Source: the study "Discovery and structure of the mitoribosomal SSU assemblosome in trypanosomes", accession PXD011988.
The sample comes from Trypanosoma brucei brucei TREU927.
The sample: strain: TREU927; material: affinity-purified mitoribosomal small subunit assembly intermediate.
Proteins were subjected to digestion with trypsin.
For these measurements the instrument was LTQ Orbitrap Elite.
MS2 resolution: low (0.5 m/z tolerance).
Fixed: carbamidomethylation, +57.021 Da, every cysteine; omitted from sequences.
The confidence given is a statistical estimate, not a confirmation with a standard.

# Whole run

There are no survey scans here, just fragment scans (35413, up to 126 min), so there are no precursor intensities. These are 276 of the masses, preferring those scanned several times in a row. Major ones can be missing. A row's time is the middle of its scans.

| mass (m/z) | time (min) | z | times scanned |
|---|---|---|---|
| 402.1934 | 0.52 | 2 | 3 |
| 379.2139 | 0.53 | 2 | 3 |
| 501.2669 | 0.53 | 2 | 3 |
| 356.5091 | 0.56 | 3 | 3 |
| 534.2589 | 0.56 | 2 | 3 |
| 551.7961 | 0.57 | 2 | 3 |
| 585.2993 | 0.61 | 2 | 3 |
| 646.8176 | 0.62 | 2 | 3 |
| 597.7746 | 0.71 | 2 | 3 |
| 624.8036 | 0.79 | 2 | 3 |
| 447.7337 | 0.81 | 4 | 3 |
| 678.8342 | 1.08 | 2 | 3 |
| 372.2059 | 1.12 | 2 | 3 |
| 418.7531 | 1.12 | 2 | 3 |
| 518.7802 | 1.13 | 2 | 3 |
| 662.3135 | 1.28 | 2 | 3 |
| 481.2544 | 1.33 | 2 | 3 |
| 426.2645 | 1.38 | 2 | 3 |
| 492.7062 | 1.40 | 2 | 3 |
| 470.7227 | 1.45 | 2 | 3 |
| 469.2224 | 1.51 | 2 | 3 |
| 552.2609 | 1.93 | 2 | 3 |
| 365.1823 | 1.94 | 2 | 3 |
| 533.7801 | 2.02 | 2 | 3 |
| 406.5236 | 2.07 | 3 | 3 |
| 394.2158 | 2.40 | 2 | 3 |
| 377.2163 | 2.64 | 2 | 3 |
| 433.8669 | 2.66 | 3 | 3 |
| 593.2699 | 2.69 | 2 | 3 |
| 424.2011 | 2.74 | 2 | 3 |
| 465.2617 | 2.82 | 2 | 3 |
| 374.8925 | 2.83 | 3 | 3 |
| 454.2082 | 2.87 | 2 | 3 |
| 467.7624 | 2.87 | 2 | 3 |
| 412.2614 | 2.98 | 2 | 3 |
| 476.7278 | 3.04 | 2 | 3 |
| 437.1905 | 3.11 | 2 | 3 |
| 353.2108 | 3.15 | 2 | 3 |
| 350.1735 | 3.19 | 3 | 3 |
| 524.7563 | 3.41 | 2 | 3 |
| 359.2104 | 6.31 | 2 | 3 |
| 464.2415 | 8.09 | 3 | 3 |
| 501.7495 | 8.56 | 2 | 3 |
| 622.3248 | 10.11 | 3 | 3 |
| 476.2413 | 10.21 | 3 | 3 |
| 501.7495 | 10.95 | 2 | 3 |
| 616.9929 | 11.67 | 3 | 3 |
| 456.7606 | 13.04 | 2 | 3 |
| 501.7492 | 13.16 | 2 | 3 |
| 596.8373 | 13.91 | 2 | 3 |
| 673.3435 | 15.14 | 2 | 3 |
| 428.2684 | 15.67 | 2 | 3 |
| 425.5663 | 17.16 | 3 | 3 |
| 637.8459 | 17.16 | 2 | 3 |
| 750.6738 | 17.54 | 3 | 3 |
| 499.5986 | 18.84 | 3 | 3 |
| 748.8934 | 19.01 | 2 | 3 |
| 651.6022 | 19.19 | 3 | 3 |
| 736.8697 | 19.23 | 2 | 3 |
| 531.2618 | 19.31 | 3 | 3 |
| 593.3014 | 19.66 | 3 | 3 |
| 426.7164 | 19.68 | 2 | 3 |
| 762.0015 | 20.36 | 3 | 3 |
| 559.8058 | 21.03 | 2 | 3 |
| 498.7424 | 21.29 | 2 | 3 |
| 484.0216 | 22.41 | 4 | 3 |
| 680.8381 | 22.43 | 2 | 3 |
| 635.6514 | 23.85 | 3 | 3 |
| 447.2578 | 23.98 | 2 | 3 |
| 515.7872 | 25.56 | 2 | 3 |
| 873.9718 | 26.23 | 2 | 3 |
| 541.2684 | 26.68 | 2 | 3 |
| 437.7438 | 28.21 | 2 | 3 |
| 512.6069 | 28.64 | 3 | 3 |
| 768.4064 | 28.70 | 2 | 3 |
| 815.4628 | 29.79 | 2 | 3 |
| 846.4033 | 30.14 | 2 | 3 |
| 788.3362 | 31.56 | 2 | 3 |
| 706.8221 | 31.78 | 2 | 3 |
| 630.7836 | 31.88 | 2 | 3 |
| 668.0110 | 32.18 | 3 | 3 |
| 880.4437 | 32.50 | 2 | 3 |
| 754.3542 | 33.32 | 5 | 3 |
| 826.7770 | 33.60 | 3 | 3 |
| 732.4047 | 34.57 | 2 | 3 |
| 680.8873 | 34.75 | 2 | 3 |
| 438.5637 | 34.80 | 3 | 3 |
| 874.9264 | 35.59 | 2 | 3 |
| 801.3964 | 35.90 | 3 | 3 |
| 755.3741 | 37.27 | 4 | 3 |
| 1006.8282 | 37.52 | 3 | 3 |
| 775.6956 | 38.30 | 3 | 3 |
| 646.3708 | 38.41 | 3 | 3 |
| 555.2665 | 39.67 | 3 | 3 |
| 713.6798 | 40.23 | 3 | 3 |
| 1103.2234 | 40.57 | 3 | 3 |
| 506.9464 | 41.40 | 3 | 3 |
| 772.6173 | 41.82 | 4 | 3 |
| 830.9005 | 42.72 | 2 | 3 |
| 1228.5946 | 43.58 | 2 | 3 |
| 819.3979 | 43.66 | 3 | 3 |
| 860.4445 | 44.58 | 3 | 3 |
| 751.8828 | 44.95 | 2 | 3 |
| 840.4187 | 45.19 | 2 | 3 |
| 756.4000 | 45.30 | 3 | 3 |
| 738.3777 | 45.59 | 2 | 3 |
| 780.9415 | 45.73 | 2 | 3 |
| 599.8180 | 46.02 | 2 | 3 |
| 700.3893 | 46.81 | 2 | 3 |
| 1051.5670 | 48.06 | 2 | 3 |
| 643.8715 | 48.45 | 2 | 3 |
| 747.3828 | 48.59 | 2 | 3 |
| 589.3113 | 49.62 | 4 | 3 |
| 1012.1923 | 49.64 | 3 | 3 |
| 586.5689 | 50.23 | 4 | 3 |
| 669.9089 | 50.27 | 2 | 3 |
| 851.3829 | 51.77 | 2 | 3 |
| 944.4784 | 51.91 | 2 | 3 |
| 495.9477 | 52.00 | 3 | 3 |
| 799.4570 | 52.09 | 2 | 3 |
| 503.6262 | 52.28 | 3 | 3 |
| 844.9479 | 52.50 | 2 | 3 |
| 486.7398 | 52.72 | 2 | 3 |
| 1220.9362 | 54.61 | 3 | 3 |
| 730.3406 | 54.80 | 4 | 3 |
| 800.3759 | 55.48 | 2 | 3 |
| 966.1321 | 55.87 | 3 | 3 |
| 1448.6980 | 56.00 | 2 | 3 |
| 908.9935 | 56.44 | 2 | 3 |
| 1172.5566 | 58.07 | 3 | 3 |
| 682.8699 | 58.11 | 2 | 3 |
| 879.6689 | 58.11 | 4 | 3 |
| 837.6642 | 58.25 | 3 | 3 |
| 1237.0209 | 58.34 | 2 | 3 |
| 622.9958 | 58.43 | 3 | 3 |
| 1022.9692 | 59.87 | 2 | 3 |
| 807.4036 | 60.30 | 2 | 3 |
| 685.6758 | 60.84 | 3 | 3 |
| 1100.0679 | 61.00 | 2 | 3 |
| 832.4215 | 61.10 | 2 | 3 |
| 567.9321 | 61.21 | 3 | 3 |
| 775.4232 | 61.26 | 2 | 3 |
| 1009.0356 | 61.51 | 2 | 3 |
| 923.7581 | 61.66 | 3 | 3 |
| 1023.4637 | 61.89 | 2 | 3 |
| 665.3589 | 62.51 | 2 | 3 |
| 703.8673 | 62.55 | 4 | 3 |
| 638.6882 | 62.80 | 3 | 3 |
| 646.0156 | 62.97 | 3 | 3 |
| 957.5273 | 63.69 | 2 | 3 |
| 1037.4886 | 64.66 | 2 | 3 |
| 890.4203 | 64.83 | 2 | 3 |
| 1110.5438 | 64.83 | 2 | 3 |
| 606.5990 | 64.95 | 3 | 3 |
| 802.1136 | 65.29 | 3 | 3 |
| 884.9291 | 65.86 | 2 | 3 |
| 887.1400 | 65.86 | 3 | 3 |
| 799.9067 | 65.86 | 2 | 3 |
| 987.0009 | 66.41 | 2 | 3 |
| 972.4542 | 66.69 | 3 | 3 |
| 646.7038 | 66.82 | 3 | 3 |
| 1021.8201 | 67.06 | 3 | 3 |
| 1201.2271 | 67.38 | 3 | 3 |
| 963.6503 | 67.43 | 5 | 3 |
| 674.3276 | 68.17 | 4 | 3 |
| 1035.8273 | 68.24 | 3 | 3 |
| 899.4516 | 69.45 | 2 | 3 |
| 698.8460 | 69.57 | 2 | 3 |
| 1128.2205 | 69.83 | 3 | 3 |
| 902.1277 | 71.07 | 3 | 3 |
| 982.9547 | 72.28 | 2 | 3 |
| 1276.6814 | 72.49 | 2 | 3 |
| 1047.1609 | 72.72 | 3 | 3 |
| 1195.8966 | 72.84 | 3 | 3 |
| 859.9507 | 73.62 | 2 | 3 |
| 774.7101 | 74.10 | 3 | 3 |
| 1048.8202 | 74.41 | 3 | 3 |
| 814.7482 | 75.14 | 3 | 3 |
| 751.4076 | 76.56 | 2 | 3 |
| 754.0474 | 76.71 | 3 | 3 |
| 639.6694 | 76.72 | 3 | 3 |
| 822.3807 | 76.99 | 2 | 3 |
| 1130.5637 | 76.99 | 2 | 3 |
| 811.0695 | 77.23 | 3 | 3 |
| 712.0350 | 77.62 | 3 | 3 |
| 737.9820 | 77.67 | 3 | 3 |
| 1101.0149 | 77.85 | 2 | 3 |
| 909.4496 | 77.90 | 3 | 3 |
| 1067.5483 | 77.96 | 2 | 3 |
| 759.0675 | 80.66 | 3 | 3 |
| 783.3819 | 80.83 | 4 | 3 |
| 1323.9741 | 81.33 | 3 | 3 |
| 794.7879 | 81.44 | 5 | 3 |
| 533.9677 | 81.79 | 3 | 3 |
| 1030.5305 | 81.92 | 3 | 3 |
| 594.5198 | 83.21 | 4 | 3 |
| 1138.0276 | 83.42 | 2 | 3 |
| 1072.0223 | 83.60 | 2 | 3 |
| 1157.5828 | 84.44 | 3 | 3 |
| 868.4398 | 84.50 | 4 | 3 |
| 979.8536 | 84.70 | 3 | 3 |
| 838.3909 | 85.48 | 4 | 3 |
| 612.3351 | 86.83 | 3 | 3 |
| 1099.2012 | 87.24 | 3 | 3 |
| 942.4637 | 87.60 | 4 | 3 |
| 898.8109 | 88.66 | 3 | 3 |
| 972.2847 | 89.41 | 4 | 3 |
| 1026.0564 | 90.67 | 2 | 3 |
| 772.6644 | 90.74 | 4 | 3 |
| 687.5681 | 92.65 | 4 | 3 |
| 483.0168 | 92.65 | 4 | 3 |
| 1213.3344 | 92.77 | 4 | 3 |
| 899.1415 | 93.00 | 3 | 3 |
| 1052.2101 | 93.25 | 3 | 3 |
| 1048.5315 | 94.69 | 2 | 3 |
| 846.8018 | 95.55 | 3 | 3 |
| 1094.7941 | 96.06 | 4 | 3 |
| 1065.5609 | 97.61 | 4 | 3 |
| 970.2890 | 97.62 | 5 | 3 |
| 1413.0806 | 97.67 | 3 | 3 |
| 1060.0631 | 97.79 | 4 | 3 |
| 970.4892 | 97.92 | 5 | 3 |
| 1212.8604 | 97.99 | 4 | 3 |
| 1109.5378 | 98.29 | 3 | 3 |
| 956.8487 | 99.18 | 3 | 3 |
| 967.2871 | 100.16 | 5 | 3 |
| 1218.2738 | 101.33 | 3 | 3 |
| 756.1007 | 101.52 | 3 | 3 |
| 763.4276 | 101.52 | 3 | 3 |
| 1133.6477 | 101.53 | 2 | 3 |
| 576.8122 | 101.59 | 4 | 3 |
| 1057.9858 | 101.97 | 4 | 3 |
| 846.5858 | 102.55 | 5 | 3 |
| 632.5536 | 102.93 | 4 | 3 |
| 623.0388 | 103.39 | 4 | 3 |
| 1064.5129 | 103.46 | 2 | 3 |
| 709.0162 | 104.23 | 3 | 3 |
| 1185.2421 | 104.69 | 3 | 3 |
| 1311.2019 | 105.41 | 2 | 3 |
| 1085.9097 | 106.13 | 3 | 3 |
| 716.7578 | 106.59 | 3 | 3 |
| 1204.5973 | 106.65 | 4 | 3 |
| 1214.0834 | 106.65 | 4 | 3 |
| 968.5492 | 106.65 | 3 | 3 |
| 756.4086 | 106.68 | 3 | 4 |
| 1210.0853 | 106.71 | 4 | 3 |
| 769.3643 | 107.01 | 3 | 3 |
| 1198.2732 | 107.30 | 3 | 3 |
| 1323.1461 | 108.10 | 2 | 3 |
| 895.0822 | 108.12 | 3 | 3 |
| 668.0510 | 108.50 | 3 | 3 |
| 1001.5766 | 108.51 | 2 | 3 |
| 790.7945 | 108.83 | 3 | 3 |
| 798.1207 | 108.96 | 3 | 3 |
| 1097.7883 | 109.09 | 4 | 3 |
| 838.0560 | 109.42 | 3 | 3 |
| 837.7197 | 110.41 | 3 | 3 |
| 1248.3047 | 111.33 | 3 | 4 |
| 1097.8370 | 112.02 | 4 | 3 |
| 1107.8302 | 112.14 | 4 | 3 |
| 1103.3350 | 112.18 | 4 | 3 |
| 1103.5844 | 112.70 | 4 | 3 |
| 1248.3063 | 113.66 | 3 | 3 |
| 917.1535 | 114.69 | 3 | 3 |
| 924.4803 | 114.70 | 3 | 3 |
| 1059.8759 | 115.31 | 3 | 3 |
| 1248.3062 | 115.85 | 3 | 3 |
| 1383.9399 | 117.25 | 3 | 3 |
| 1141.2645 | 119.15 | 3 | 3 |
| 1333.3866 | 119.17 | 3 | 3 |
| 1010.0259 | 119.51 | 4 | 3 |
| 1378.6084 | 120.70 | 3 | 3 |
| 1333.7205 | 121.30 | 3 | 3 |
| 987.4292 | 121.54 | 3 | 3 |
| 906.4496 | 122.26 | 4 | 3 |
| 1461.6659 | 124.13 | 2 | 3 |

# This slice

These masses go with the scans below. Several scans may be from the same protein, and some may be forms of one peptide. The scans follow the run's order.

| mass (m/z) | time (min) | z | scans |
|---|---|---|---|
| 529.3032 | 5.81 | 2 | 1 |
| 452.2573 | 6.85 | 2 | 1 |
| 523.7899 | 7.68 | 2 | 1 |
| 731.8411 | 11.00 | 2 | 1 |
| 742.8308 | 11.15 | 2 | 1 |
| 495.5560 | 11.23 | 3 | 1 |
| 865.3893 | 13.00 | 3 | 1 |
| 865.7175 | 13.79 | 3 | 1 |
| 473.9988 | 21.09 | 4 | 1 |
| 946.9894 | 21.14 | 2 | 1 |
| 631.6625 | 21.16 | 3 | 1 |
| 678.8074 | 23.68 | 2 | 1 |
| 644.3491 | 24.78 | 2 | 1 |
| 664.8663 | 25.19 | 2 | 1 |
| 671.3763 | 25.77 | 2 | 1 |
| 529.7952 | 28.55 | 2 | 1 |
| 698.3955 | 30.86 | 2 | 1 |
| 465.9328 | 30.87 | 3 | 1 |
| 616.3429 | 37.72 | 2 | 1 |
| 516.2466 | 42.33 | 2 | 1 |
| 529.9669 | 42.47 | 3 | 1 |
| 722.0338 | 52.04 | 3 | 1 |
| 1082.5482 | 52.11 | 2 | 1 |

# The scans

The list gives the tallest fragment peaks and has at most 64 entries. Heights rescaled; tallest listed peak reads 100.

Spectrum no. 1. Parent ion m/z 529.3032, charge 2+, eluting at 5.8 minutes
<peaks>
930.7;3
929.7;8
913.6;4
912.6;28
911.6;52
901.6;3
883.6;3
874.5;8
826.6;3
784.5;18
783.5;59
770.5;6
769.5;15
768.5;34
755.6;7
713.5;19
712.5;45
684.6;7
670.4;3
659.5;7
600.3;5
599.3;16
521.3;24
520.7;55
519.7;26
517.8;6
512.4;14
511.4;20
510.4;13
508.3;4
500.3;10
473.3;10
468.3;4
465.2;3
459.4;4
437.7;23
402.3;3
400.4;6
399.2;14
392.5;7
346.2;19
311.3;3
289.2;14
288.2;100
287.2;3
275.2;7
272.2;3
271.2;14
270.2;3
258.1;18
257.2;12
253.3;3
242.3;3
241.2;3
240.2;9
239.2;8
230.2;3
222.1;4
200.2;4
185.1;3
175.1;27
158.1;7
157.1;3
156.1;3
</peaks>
Best match: RLEEALAQK
Probability: 99%
Explained peaks: 230.2 y4++, 242.3 a2, 253.3 b2-NH3, 257.2 y2-H2O, 258.1 y2-NH3, 270.2 b2, 275.2 y2, 346.2 y3, 399.2 b3, 459.4 y4, 500.3 a4, 510.4 b4-H2O, 520.7 parent-H2O++, 599.3 b5, 600.3 b5 13C, 659.5 y6, 712.5 b6, 713.5 b6 13C, 783.5 b7, 784.5 b7 13C, 901.6 y8, 911.6 b8, 912.6 b8 13C

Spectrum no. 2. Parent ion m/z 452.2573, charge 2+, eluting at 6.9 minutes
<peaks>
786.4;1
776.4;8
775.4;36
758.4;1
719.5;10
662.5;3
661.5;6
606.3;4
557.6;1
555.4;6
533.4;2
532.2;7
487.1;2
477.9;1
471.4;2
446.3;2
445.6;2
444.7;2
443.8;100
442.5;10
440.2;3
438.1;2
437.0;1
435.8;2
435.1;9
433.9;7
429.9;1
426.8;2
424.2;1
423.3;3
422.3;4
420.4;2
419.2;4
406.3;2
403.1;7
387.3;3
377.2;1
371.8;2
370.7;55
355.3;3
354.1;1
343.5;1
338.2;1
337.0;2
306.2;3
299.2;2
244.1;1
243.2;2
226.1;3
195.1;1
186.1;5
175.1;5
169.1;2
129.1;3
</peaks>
Best match: KNELLMR
Probability: 99%
Explained peaks: 175.1 y1, 226.1 b2-NH3, 306.2 y2, 355.3 b3-NH3, 419.2 y3, 420.4 y3 13C, 532.2 y4, 661.5 y5, 775.4 y6, 776.4 y6 13C

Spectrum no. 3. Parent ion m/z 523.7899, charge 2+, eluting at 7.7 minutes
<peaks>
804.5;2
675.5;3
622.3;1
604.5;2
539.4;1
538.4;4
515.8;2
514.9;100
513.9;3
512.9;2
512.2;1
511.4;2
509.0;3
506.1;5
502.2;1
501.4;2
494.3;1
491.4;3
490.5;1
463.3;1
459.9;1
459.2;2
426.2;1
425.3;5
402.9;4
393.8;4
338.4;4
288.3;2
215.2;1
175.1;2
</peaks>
Best match: EIEHLHLR
Probability: 99%
Explained peaks: 175.1 y1, 288.3 y2, 338.4 y5++, 393.8 y6-H2O++, 402.9 y6++, 425.3 y3, 426.2 y3 13C, 514.9 parent-H2O++, 538.4 y4, 539.4 y4 13C, 622.3 b5, 675.5 y5, 804.5 y6

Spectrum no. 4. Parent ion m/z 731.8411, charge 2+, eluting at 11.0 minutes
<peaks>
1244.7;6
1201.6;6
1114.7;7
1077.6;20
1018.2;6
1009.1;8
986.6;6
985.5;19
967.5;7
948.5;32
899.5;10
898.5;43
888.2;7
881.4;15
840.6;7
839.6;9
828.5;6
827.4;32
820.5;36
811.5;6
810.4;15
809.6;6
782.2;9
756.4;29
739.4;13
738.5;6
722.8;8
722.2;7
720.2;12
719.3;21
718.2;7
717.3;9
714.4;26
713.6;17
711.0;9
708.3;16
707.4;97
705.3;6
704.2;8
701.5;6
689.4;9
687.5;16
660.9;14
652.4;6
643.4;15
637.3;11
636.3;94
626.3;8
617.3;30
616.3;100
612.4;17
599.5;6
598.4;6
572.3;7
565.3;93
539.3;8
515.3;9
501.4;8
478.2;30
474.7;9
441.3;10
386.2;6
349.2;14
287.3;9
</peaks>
Best match: AANEEQLAASESSR
Probability: 99%
Explained peaks: 349.2 y3, 386.2 b4, 474.7 y9++, 478.2 y4, 515.3 b5, 539.3 y10++, 565.3 y5, 626.3 b6-NH3, 636.3 y6, 637.3 y6 13C, 643.4 b6, 660.9 y12++, 687.5 y13-H2O++, 689.4 y7-H2O, 707.4 y7, 708.3 y7 13C, 722.8 parent-H2O++, 738.5 b7-H2O, 739.4 b7-NH3, 756.4 b7, 810.4 b8-NH3, 811.5 b8-NH3 13C, 820.5 y8, 827.4 b8, 828.5 b8 13C, 881.4 b9-NH3, 898.5 b9, 899.5 b9 13C, 948.5 y9, 967.5 b10-H2O, 985.5 b10, 986.6 b10 13C, 1077.6 y10, 1114.7 b11, 1201.6 b12

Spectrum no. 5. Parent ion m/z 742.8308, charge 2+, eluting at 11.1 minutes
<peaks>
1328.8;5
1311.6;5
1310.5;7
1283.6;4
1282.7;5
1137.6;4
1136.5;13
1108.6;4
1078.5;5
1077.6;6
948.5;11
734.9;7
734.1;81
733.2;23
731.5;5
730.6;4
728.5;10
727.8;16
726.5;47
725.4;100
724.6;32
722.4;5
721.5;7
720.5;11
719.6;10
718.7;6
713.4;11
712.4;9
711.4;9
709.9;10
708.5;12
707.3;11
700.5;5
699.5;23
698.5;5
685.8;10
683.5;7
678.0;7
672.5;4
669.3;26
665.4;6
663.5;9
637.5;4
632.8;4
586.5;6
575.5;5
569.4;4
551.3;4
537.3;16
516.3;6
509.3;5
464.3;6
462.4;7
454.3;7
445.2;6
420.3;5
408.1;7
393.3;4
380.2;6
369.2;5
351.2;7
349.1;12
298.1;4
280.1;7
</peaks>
Best match: AANEEQLAASESSR with a sodium ion in place of a proton (+21.982 Da) (unlocalised)
Probability: 40%
Explained peaks: 349.1 y3, 380.2 a4, 408.1 b4, 509.3 a5, 537.3 b5, 665.4 b6, 707.3 y7, 734.1 parent-H2O++, 948.5 y9, 1077.6 y10, 1078.5 y10 13C, 1136.5 b11, 1137.6 b11 13C, 1310.5 b13, 1311.6 b13 13C

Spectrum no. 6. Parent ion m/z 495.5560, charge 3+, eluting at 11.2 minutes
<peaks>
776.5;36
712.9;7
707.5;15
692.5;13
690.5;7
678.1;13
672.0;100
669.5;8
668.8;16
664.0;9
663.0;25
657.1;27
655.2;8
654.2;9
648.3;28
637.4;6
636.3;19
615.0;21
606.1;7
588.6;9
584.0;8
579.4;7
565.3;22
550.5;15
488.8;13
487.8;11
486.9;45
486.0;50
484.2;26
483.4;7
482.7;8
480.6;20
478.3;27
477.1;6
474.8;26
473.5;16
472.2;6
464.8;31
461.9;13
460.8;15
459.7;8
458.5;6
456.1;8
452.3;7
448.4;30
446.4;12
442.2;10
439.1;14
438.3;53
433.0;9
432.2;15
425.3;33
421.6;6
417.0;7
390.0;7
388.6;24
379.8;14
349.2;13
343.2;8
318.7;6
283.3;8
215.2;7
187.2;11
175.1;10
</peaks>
Against scan 4, the neutral mass is about 21.98 Da heavier. Recurring here: scan 4's y3, y4, y5, y6 and y9++. Moved by the same mass, divided by the ion's charge: scan 4's y10++ to 550.5, y12++ to 672.0.
Best match: AANEEQLAASESSR, carrying a sodium ion in place of a proton (+21.982 Da) at an undetermined site
Probability: 90%
Explained peaks: 175.1 y1, 283.3 y5++, 318.7 y6++, 349.2 y3, 390.0 b7++, 425.3 b8++, 460.8 b9++, 474.8 y9++, 478.3 y4, 550.5 y10++, 565.3 y5, 615.0 y11++, 636.3 y6, 637.4 y6 13C, 648.3 b6-NH3, 672.0 y12++, 707.5 y13++ or y7

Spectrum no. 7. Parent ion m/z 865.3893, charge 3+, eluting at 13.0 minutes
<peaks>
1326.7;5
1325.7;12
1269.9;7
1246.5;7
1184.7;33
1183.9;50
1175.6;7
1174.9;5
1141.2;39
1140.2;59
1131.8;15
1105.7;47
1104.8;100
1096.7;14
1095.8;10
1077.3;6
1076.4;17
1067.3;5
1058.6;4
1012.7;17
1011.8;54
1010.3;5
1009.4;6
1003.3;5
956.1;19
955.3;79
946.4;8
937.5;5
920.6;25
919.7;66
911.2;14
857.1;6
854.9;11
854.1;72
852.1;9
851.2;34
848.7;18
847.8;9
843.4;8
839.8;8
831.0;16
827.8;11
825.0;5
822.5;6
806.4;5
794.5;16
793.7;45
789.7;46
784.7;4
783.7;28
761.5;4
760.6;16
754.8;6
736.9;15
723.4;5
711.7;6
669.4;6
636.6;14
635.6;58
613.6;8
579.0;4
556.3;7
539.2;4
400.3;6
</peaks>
Best match: NNSAGELAHDSNDLGNGENEQRPR
Probability: 99%
Explained peaks: 400.3 y6++, 539.2 y4-NH3, 556.3 y4, 579.0 y10++, 613.6 y16+++, 635.6 y11++, 736.9 y20+++, 760.6 y21+++, 789.7 y22+++, 793.7 y14++, 825.0 b17-H2O++, 827.8 y23+++, 851.2 y15++, 919.7 y16++, 955.3 y17++ or b19++, 1009.4 b10, 1011.8 y18++, 1076.4 y19++, 1104.8 y20++, 1140.2 y21++, 1183.9 y22++, 1325.7 b13, 1326.7 b13 13C

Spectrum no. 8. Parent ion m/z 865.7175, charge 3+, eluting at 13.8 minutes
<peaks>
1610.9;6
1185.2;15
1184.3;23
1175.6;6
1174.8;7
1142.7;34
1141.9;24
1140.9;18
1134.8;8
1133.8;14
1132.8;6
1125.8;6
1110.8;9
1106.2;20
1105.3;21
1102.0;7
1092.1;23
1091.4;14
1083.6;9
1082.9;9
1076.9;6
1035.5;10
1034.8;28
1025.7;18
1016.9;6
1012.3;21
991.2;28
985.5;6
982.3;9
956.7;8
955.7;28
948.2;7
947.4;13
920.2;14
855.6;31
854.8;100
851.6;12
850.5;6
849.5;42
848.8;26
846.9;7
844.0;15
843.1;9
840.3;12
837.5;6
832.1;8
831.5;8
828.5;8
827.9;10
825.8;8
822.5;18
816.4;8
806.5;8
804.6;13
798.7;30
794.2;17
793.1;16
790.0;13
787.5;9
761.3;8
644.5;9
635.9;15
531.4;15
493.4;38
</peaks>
Relative to scan 7, this peptide measures about 0.98 Da heavier. Recurring here: that scan's y11++, y14++, y15++, y22++, y22+++ and y23+++.
Best match: NNSAGELAHDSNDLGN(+0.98)GENEQRPR
Probability: 85%
Explained peaks: 493.4 y8++, 635.9 y11++, 790.0 y22+++, 794.2 y14++, 827.9 y23+++, 851.6 y15++, 920.2 y16++, 955.7 y17++ or b19++, 985.5 y8, 1012.3 y18++, 1076.9 y19++, 1105.3 y20++, 1140.9 y21++, 1184.3 y22++, 1610.9 b16

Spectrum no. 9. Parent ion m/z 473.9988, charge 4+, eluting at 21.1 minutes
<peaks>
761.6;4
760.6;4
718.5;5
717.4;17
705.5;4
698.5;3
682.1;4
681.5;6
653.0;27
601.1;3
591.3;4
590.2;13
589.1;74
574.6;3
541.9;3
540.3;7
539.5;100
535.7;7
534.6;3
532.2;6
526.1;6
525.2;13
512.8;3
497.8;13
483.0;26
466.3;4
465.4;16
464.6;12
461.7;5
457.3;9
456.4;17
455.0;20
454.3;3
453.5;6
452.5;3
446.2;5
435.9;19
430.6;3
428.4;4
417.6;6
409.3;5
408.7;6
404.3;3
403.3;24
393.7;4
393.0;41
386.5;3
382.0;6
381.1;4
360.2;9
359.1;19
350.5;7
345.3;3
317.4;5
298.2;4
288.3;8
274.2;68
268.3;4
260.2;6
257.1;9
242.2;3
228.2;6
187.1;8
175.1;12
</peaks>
Best match: RHLTNDGLGIVQGEPMR
Probability: 99%
Explained peaks: 175.1 y1, 288.3 y2-H2O, 359.1 y6++, 393.0 b11+++, 403.3 y3, 404.3 y3 13C, 435.9 b12+++, 456.4 y8-H2O++, 465.4 y8++, 483.0 b9++, 497.8 b14+++, 532.2 y4, 539.5 b10++, 589.1 b11++ or y5, 653.0 b12++, 717.4 y6, 718.5 y6 13C

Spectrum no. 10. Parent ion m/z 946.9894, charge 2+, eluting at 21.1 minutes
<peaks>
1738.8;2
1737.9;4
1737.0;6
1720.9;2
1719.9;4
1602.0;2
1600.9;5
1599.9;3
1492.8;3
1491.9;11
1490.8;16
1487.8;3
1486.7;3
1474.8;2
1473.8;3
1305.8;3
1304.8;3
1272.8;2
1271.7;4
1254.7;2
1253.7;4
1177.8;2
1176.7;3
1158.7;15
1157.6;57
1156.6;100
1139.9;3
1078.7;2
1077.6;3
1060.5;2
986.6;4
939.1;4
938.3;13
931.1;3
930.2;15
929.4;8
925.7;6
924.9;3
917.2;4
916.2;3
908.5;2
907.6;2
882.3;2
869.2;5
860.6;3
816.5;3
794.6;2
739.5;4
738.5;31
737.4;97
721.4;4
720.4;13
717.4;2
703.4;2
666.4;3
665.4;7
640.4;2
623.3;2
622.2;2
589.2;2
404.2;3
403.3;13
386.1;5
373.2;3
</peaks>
Best match: RHLTNDGLGIVQGEPMR
Probability: 99%
Explained peaks: 386.1 y3-NH3, 403.3 y3, 404.2 y3 13C, 589.2 y5, 717.4 y6, 720.4 b6-NH3, 721.4 b6-NH3 13C, 737.4 b6, 738.5 b6 13C, 816.5 y7, 869.2 y16++, 907.6 b8, 929.4 y8, 938.3 parent-H2O++, 986.6 y9, 1060.5 b10-NH3, 1077.6 b10, 1078.7 b10 13C, 1156.6 y11, 1157.6 y11 13C, 1176.7 b11, 1177.8 b11 13C, 1253.7 y12-H2O, 1271.7 y12, 1272.8 y12 13C, 1304.8 b12, 1305.8 b12 13C, 1473.8 b14-NH3, 1474.8 b14-NH3 13C, 1486.7 y14, 1487.8 y14 13C, 1490.8 b14, 1491.9 b14 13C, 1599.9 y15, 1719.9 y16-NH3, 1720.9 y16-NH3 13C, 1737.0 y16, 1737.9 y16 13C

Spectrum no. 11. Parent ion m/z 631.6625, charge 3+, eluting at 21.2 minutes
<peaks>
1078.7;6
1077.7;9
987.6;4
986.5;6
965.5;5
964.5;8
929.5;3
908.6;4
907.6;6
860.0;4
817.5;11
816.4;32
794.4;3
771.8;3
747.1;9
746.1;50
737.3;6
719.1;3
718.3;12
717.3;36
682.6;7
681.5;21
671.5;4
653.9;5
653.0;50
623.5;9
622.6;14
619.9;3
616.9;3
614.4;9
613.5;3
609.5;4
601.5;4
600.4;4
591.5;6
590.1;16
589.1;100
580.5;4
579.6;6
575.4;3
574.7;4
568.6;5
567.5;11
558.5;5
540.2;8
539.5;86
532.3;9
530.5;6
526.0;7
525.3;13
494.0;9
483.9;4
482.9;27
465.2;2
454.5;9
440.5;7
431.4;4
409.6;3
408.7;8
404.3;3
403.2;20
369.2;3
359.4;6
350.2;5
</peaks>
The same neutral mass as scan 9, at another charge and at about the same time. Recurring here: scan 9's b9++, b10++, b12++, y3, y4, y6 and y8++.
Best match: RHLTNDGLGIVQGEPMR
Probability: 99%
Explained peaks: 369.2 b6++, 403.2 y3, 404.3 y3 13C, 408.7 y7++, 454.5 b8++, 465.2 y8++, 482.9 b9++, 494.0 y9++, 532.3 y4, 539.5 b10++, 589.1 b11++, 653.0 b12++, 681.5 b13++, 717.3 y6, 718.3 y6 13C, 746.1 b14++, 816.4 y7, 817.5 y7 13C, 907.6 b8, 908.6 b8 13C, 929.5 y8, 964.5 b9, 965.5 b9 13C, 986.5 y9, 1077.7 b10, 1078.7 b10 13C

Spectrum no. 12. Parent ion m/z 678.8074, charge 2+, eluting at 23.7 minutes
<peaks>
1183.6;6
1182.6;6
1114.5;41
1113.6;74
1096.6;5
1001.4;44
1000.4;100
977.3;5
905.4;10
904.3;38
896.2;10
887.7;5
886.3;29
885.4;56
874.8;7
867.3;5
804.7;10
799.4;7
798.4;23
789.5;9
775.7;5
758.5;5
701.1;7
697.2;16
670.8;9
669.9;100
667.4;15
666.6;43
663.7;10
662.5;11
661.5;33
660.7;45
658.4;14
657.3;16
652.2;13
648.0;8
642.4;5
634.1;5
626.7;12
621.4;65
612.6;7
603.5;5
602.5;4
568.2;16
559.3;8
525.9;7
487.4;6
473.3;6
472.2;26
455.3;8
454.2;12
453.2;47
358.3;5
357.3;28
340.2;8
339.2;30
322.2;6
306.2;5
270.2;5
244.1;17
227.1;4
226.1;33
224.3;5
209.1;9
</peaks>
Best match: DKLDSTEDFMR
Probability: 99%
Explained peaks: 226.1 b2-H2O, 244.1 b2, 306.2 y2, 339.2 b3-H2O, 357.3 b3, 358.3 b3 13C, 453.2 y3, 472.2 b4, 473.3 b4 13C, 559.3 b5, 568.2 y4, 621.4 y10++, 642.4 b6-H2O, 669.9 parent-H2O++, 697.2 y5, 789.5 b7, 798.4 y6, 799.4 y6 13C, 867.3 y7-H2O, 885.4 y7, 904.3 b8, 905.4 b8 13C, 1000.4 y8, 1001.4 y8 13C, 1113.6 y9, 1114.5 y9 13C, 1182.6 b10

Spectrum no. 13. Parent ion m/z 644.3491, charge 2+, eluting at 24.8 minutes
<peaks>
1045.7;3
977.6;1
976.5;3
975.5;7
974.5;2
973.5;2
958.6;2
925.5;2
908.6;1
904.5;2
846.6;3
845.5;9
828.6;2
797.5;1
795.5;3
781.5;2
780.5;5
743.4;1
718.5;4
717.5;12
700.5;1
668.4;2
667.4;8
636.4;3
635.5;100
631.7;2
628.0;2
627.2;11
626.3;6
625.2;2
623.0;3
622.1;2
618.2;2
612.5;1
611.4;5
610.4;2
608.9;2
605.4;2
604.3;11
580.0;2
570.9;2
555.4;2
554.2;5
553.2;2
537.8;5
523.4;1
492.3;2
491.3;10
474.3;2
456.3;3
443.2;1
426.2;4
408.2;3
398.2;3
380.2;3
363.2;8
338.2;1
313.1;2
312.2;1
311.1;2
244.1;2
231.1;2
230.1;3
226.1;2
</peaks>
Best match: QNSLQLLQSEK
Probability: 99%
Explained peaks: 363.2 y3, 426.2 b4-NH3, 474.3 y4-NH3, 491.3 y4, 492.3 y4 13C, 554.2 b5-NH3, 555.4 b5-NH3 13C, 604.3 y5, 605.4 y5 13C, 635.5 parent-H2O++, 667.4 b6-NH3, 668.4 b6-NH3 13C, 717.5 y6, 718.5 y6 13C, 780.5 b7-NH3, 781.5 b7-NH3 13C, 828.6 y7-NH3, 845.5 y7, 846.6 y7 13C, 925.5 b8, 958.6 y8, 1045.7 y9

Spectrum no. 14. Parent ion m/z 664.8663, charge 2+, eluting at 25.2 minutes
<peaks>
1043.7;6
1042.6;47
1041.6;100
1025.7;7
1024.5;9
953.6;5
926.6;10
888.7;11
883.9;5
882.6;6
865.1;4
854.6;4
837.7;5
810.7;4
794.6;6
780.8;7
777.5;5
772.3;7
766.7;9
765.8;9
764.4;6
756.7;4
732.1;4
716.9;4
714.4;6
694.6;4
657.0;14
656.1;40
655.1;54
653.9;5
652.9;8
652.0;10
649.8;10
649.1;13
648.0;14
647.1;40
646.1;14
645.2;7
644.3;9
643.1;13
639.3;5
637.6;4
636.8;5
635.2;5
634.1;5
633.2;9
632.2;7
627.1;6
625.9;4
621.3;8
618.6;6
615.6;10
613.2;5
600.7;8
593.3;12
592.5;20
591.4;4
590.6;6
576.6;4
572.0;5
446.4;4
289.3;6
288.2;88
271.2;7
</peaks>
Best match: no reliable match

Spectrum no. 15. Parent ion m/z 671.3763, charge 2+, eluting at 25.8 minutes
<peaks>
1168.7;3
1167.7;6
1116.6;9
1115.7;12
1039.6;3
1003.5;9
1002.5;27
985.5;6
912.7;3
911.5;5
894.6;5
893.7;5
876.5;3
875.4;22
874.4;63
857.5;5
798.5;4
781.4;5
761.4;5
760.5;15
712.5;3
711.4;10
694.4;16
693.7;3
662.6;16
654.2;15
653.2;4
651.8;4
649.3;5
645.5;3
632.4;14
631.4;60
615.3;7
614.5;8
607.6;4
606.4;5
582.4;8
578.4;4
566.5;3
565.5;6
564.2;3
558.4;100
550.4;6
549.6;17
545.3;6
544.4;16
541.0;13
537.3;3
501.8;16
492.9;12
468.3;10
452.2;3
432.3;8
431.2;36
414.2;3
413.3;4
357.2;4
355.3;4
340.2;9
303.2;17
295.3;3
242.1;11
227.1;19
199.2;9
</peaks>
Best match: LLLQNESLQQR
Probability: 99%
Explained peaks: 199.2 a2, 227.1 b2, 303.2 y2, 340.2 b3, 413.3 y3-H2O, 431.2 y3, 432.3 y3 13C, 468.3 b4, 492.9 y8-H2O++, 501.8 y8++, 544.4 y4, 545.3 y4 13C, 558.4 y9++, 565.5 b5-NH3, 566.5 b5-NH3 13C, 582.4 b5, 631.4 y5, 632.4 y5 13C, 662.6 parent-H2O++, 694.4 b6-NH3, 711.4 b6, 712.5 b6 13C, 760.5 y6, 761.4 y6 13C, 781.4 b7-NH3, 798.5 b7, 857.5 y7-NH3, 874.4 y7, 875.4 y7 13C, 911.5 b8, 985.5 y8-NH3, 1002.5 y8, 1003.5 y8 13C, 1039.6 b9, 1115.7 y9, 1116.6 y9 13C, 1167.7 b10, 1168.7 b10 13C

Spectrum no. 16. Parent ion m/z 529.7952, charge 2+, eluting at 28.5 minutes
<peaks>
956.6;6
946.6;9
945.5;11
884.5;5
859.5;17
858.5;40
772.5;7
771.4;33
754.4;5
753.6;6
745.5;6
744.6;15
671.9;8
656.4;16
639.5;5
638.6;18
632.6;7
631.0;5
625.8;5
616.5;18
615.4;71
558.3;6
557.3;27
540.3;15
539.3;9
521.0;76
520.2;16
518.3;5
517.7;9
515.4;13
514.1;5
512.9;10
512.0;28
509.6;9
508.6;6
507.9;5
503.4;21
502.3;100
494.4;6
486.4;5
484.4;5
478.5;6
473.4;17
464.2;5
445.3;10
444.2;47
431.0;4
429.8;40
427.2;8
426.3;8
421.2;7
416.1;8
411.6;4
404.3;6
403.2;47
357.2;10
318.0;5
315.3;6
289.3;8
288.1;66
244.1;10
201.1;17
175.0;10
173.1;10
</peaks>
Best match: LSNEIVDLR
Probability: 99%
Explained peaks: 173.1 a2, 175.0 y1, 201.1 b2, 288.1 y2, 315.3 b3, 403.2 y3, 404.3 y3 13C, 426.3 b4-H2O, 427.2 b4-NH3, 429.8 y7++, 444.2 b4, 445.3 b4 13C, 473.4 y8++, 484.4 y4-H2O, 502.3 y4, 503.4 y4 13C, 521.0 parent-H2O++, 539.3 b5-H2O, 540.3 b5-NH3, 557.3 b5, 558.3 b5 13C, 615.4 y5, 616.5 y5 13C, 656.4 b6, 744.6 y6, 745.5 y6 13C, 771.4 b7, 772.5 b7 13C, 858.5 y7, 859.5 y7 13C, 884.5 b8, 945.5 y8

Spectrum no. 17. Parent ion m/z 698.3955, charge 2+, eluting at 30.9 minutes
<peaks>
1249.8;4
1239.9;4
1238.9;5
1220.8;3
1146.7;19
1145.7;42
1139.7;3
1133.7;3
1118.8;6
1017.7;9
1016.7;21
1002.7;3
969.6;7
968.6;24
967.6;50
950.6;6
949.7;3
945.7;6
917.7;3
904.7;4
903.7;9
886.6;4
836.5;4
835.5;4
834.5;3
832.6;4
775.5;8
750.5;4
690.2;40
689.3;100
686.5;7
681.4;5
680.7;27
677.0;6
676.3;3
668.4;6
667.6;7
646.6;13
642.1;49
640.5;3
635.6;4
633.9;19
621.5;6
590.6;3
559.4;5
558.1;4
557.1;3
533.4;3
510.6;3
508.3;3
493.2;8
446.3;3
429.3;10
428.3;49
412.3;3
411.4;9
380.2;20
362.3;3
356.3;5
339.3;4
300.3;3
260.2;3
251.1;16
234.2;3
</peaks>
Best match: IHELQESLSVLK
Probability: 99%
Explained peaks: 251.1 b2, 260.2 y2, 362.3 b3-H2O, 380.2 b3, 446.3 y4, 493.2 b4, 559.4 y5, 621.5 b5, 642.1 y11++, 646.6 y6, 689.3 parent-H2O++, 750.5 b6, 775.5 y7, 886.6 y8-NH3, 903.7 y8, 904.7 y8 13C, 950.6 b8, 1016.7 y9, 1017.7 y9 13C, 1118.8 b10-H2O, 1145.7 y10, 1146.7 y10 13C, 1249.8 b11

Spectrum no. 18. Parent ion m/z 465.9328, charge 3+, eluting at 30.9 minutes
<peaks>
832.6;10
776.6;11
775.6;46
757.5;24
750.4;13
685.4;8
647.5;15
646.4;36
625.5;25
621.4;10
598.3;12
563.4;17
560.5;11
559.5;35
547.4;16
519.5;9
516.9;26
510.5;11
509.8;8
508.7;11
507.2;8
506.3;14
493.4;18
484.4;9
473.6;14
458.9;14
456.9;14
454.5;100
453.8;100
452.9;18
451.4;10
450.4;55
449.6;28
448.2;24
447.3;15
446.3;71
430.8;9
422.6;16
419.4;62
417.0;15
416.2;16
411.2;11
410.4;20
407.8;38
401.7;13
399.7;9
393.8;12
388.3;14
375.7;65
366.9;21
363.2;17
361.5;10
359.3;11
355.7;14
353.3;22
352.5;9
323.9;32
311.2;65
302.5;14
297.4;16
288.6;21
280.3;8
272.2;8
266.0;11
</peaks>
The same neutral mass as scan 17, in a different charge state and at about the same time. Recurring here: scan 17's b4, b5, b6, y4, y5, y6 and y7.
Best match: IHELQESLSVLK
Probability: 99%
Explained peaks: 311.2 b5++, 323.9 y6++, 359.3 y3, 375.7 b6++, 388.3 y7++, 419.4 b7++, 446.3 y4, 447.3 y4 13C, 493.4 b4, 519.5 b9++, 559.5 y5, 560.5 y5 13C, 621.4 b5, 625.5 b11++, 646.4 y6, 647.5 y6 13C, 750.4 b6, 775.6 y7, 776.6 y7 13C

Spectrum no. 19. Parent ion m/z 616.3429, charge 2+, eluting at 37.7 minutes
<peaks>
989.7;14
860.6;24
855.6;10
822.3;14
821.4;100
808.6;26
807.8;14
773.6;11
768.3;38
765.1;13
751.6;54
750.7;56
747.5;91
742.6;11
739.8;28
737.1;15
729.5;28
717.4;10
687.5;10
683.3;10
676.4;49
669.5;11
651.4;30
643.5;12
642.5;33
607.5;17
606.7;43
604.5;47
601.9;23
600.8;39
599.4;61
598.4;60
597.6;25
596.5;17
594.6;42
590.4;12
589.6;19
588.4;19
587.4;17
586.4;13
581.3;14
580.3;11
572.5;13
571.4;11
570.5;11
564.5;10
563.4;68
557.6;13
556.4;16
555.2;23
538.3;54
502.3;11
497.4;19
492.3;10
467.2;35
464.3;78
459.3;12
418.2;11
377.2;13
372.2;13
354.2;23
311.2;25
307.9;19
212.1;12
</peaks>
Best match: ELEIALVSTEK
Probability: 99%
Explained peaks: 354.2 b3-H2O, 372.2 b3, 377.2 y3, 464.3 y4, 563.4 y5, 564.5 y5 13C, 651.4 b6-H2O, 669.5 b6, 676.4 y6, 729.5 y7-H2O, 747.5 y7, 855.6 b8, 860.6 y8, 989.7 y9

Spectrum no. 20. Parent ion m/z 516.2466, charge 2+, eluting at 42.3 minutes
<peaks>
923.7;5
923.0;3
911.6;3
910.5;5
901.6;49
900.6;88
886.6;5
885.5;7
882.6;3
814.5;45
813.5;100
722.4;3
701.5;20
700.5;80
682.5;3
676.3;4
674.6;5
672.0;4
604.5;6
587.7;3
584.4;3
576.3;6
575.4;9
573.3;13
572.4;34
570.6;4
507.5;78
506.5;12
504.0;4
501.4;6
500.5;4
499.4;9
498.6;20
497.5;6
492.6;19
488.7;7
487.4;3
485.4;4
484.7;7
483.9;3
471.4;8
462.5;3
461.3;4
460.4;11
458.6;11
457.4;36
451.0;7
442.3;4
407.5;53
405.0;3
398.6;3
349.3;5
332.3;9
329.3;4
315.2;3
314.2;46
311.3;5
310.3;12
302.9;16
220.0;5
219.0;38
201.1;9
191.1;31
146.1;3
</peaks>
Best match: MSLQDFYK
Probability: 99%
Explained peaks: 191.1 a2, 201.1 b2-H2O, 310.3 y2, 332.3 b3, 407.5 y6++, 442.3 b4-H2O, 457.4 y3, 458.6 y3 13C, 460.4 b4, 461.3 b4 13C, 507.5 parent-H2O++, 572.4 y4, 573.3 y4 13C, 575.4 b5, 682.5 y5-H2O, 700.5 y5, 701.5 y5 13C, 722.4 b6, 813.5 y6, 814.5 y6 13C, 882.6 y7-H2O, 885.5 b7, 886.6 b7 13C, 900.6 y7, 901.6 y7 13C

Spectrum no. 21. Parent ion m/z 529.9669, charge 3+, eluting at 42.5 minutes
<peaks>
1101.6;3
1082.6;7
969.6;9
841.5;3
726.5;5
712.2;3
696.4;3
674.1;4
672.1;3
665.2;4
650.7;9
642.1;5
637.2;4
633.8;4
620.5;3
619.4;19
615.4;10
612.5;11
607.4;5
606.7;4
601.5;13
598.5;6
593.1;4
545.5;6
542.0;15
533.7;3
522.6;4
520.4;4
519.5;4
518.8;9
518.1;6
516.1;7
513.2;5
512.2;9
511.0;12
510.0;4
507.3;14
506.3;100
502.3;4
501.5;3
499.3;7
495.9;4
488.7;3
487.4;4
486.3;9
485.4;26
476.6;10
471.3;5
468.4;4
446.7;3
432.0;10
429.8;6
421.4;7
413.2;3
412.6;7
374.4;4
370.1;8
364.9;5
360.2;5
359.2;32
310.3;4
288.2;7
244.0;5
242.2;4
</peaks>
Best match: KLQELNDQLFALR
Probability: 99%
Explained peaks: 242.2 b2, 288.2 y2, 359.2 y3, 360.2 y3 13C, 374.4 y6++, 421.4 b7++, 432.0 y7++, 476.6 b8-H2O++ or b8-NH3++, 485.4 b8++, 499.3 b4, 506.3 y4, 507.3 y4 13C, 542.0 b9++, 545.5 y9++, 612.5 b5, 615.4 b10++, 619.4 y5, 620.5 y5 13C, 650.7 b11++, 726.5 b6, 841.5 b7, 969.6 b8, 1082.6 b9

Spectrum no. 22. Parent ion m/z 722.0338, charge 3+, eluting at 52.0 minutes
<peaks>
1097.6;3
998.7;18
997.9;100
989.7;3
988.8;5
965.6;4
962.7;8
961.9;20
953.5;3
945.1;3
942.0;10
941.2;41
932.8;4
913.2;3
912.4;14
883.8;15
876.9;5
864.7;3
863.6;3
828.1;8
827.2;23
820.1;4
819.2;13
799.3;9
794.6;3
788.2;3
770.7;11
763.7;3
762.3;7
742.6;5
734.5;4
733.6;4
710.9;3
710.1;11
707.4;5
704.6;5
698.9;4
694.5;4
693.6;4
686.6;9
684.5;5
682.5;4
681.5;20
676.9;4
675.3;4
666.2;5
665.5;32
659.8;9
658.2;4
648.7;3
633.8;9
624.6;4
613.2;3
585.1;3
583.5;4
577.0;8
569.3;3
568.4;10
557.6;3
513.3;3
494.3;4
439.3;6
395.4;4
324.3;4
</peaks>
Best match: AVLDENEQLRDSLLEYTR
Probability: 99%
Explained peaks: 439.3 y3, 568.4 y4, 569.3 y4 13C, 577.0 y9++, 633.8 y10++ or b11-H2O++, 665.5 y16+++, 681.5 y5, 682.5 y5 13C, 742.6 b13++, 794.6 y6, 799.3 b14++, 819.2 y13++, 883.8 y14++, 941.2 y15++, 945.1 b16++, 997.9 y16++

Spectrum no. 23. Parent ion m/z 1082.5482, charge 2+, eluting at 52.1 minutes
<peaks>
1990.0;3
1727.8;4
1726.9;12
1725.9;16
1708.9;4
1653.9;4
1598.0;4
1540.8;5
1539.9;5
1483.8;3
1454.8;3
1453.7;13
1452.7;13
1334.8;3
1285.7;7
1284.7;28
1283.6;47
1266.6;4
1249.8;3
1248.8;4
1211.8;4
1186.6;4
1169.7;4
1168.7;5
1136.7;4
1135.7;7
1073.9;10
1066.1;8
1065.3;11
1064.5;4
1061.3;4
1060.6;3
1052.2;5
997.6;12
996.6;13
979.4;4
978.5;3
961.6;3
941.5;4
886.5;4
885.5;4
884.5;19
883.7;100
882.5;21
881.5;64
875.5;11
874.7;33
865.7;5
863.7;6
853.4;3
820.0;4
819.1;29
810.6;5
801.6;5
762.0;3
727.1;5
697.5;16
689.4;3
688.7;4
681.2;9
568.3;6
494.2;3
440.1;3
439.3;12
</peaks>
Same neutral mass as scan 22, at another charge and at about the same time. Recurring here: that scan's y3, y4, y5, y13++ and y14++.
Best match: AVLDENEQLRDSLLEYTR
Probability: 99%
Explained peaks: 439.3 y3, 440.1 y3 13C, 568.3 y4, 681.2 y5, 697.5 y11++, 762.0 y12++, 819.1 y13++, 874.7 y14-H2O++, 881.5 y7, 883.7 y14++, 978.5 y8-H2O, 979.4 y8-NH3, 996.6 y8, 1135.7 y9-NH3, 1136.7 y9-NH3 13C, 1168.7 b10, 1169.7 b10 13C, 1266.6 b11-NH3, 1283.6 b11, 1284.7 b11 13C, 1483.8 b13, 1708.9 b15-NH3, 1725.9 b15, 1726.9 b15 13C, 1990.0 b17

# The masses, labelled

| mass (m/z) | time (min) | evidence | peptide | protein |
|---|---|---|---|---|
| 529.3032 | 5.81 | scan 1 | RLEEALAQK | Tb04.29M18.770 |
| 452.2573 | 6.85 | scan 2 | KNELLMR | Tb04.29M18.770 |
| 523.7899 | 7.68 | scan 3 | EIEHLHLR | Tb04.29M18.770 |
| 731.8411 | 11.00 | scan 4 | AANEEQLAASESSR | Tb04.29M18.770 |
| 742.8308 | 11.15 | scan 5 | AANEEQLAASESSR with a sodium ion in place of a proton (+21.982 Da); the site is not settled (only a guess) | Tb04.29M18.770, if the peptide is right |
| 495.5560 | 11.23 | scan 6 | AANEEQLAASESSR plus a sodium ion in place of a proton (+21.982 Da), site not determined | Tb04.29M18.770 |
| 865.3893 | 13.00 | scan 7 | NNSAGELAHDSNDLGNGENEQRPR | Tb04.29M18.770 |
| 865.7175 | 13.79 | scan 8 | NNSAGELAHDSNDLGN(+0.98)GENEQRPR | Tb04.29M18.770 |
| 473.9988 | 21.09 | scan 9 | RHLTNDGLGIVQGEPMR | Tb04.29M18.770 |
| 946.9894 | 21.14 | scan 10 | RHLTNDGLGIVQGEPMR | Tb04.29M18.770 |
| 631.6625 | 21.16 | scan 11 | RHLTNDGLGIVQGEPMR | Tb04.29M18.770 |
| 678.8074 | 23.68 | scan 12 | DKLDSTEDFMR | Tb04.29M18.770 |
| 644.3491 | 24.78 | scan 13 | QNSLQLLQSEK | Tb04.29M18.770 |
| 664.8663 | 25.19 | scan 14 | unlabelled | - |
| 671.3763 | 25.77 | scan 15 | LLLQNESLQQR | Tb04.29M18.770 |
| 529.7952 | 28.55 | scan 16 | LSNEIVDLR | Tb04.29M18.770 |
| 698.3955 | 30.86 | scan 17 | IHELQESLSVLK | Tb04.29M18.770 |
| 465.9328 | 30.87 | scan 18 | IHELQESLSVLK | Tb04.29M18.770 |
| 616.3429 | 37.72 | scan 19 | ELEIALVSTEK | Tb04.29M18.770 |
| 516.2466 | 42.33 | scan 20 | MSLQDFYK | Tb04.29M18.770 |
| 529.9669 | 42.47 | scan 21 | KLQELNDQLFALR | Tb04.29M18.770 |
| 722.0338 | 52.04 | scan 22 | AVLDENEQLRDSLLEYTR | Tb04.29M18.770 |
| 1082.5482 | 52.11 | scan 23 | AVLDENEQLRDSLLEYTR | Tb04.29M18.770 |

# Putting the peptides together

- Scans 1, 2, 3, 4, 6, 7, 8, 9, 10, 11, 12, 13, 15, 16, 17, 18, 19, 20, 21, 22 and 23: 15 peptides of C2 domain-containing protein (Tb04.29M18.770, Q583I5). These scans cover residues 347-353, 361-368, 385-395, 421-438, 445-458, 468-478, 486-509, 525-535, 554-561, 567-577, 580-588, 598-626, 636-644 and 656-668 of its 906 residues. Scan 5 may belong here too.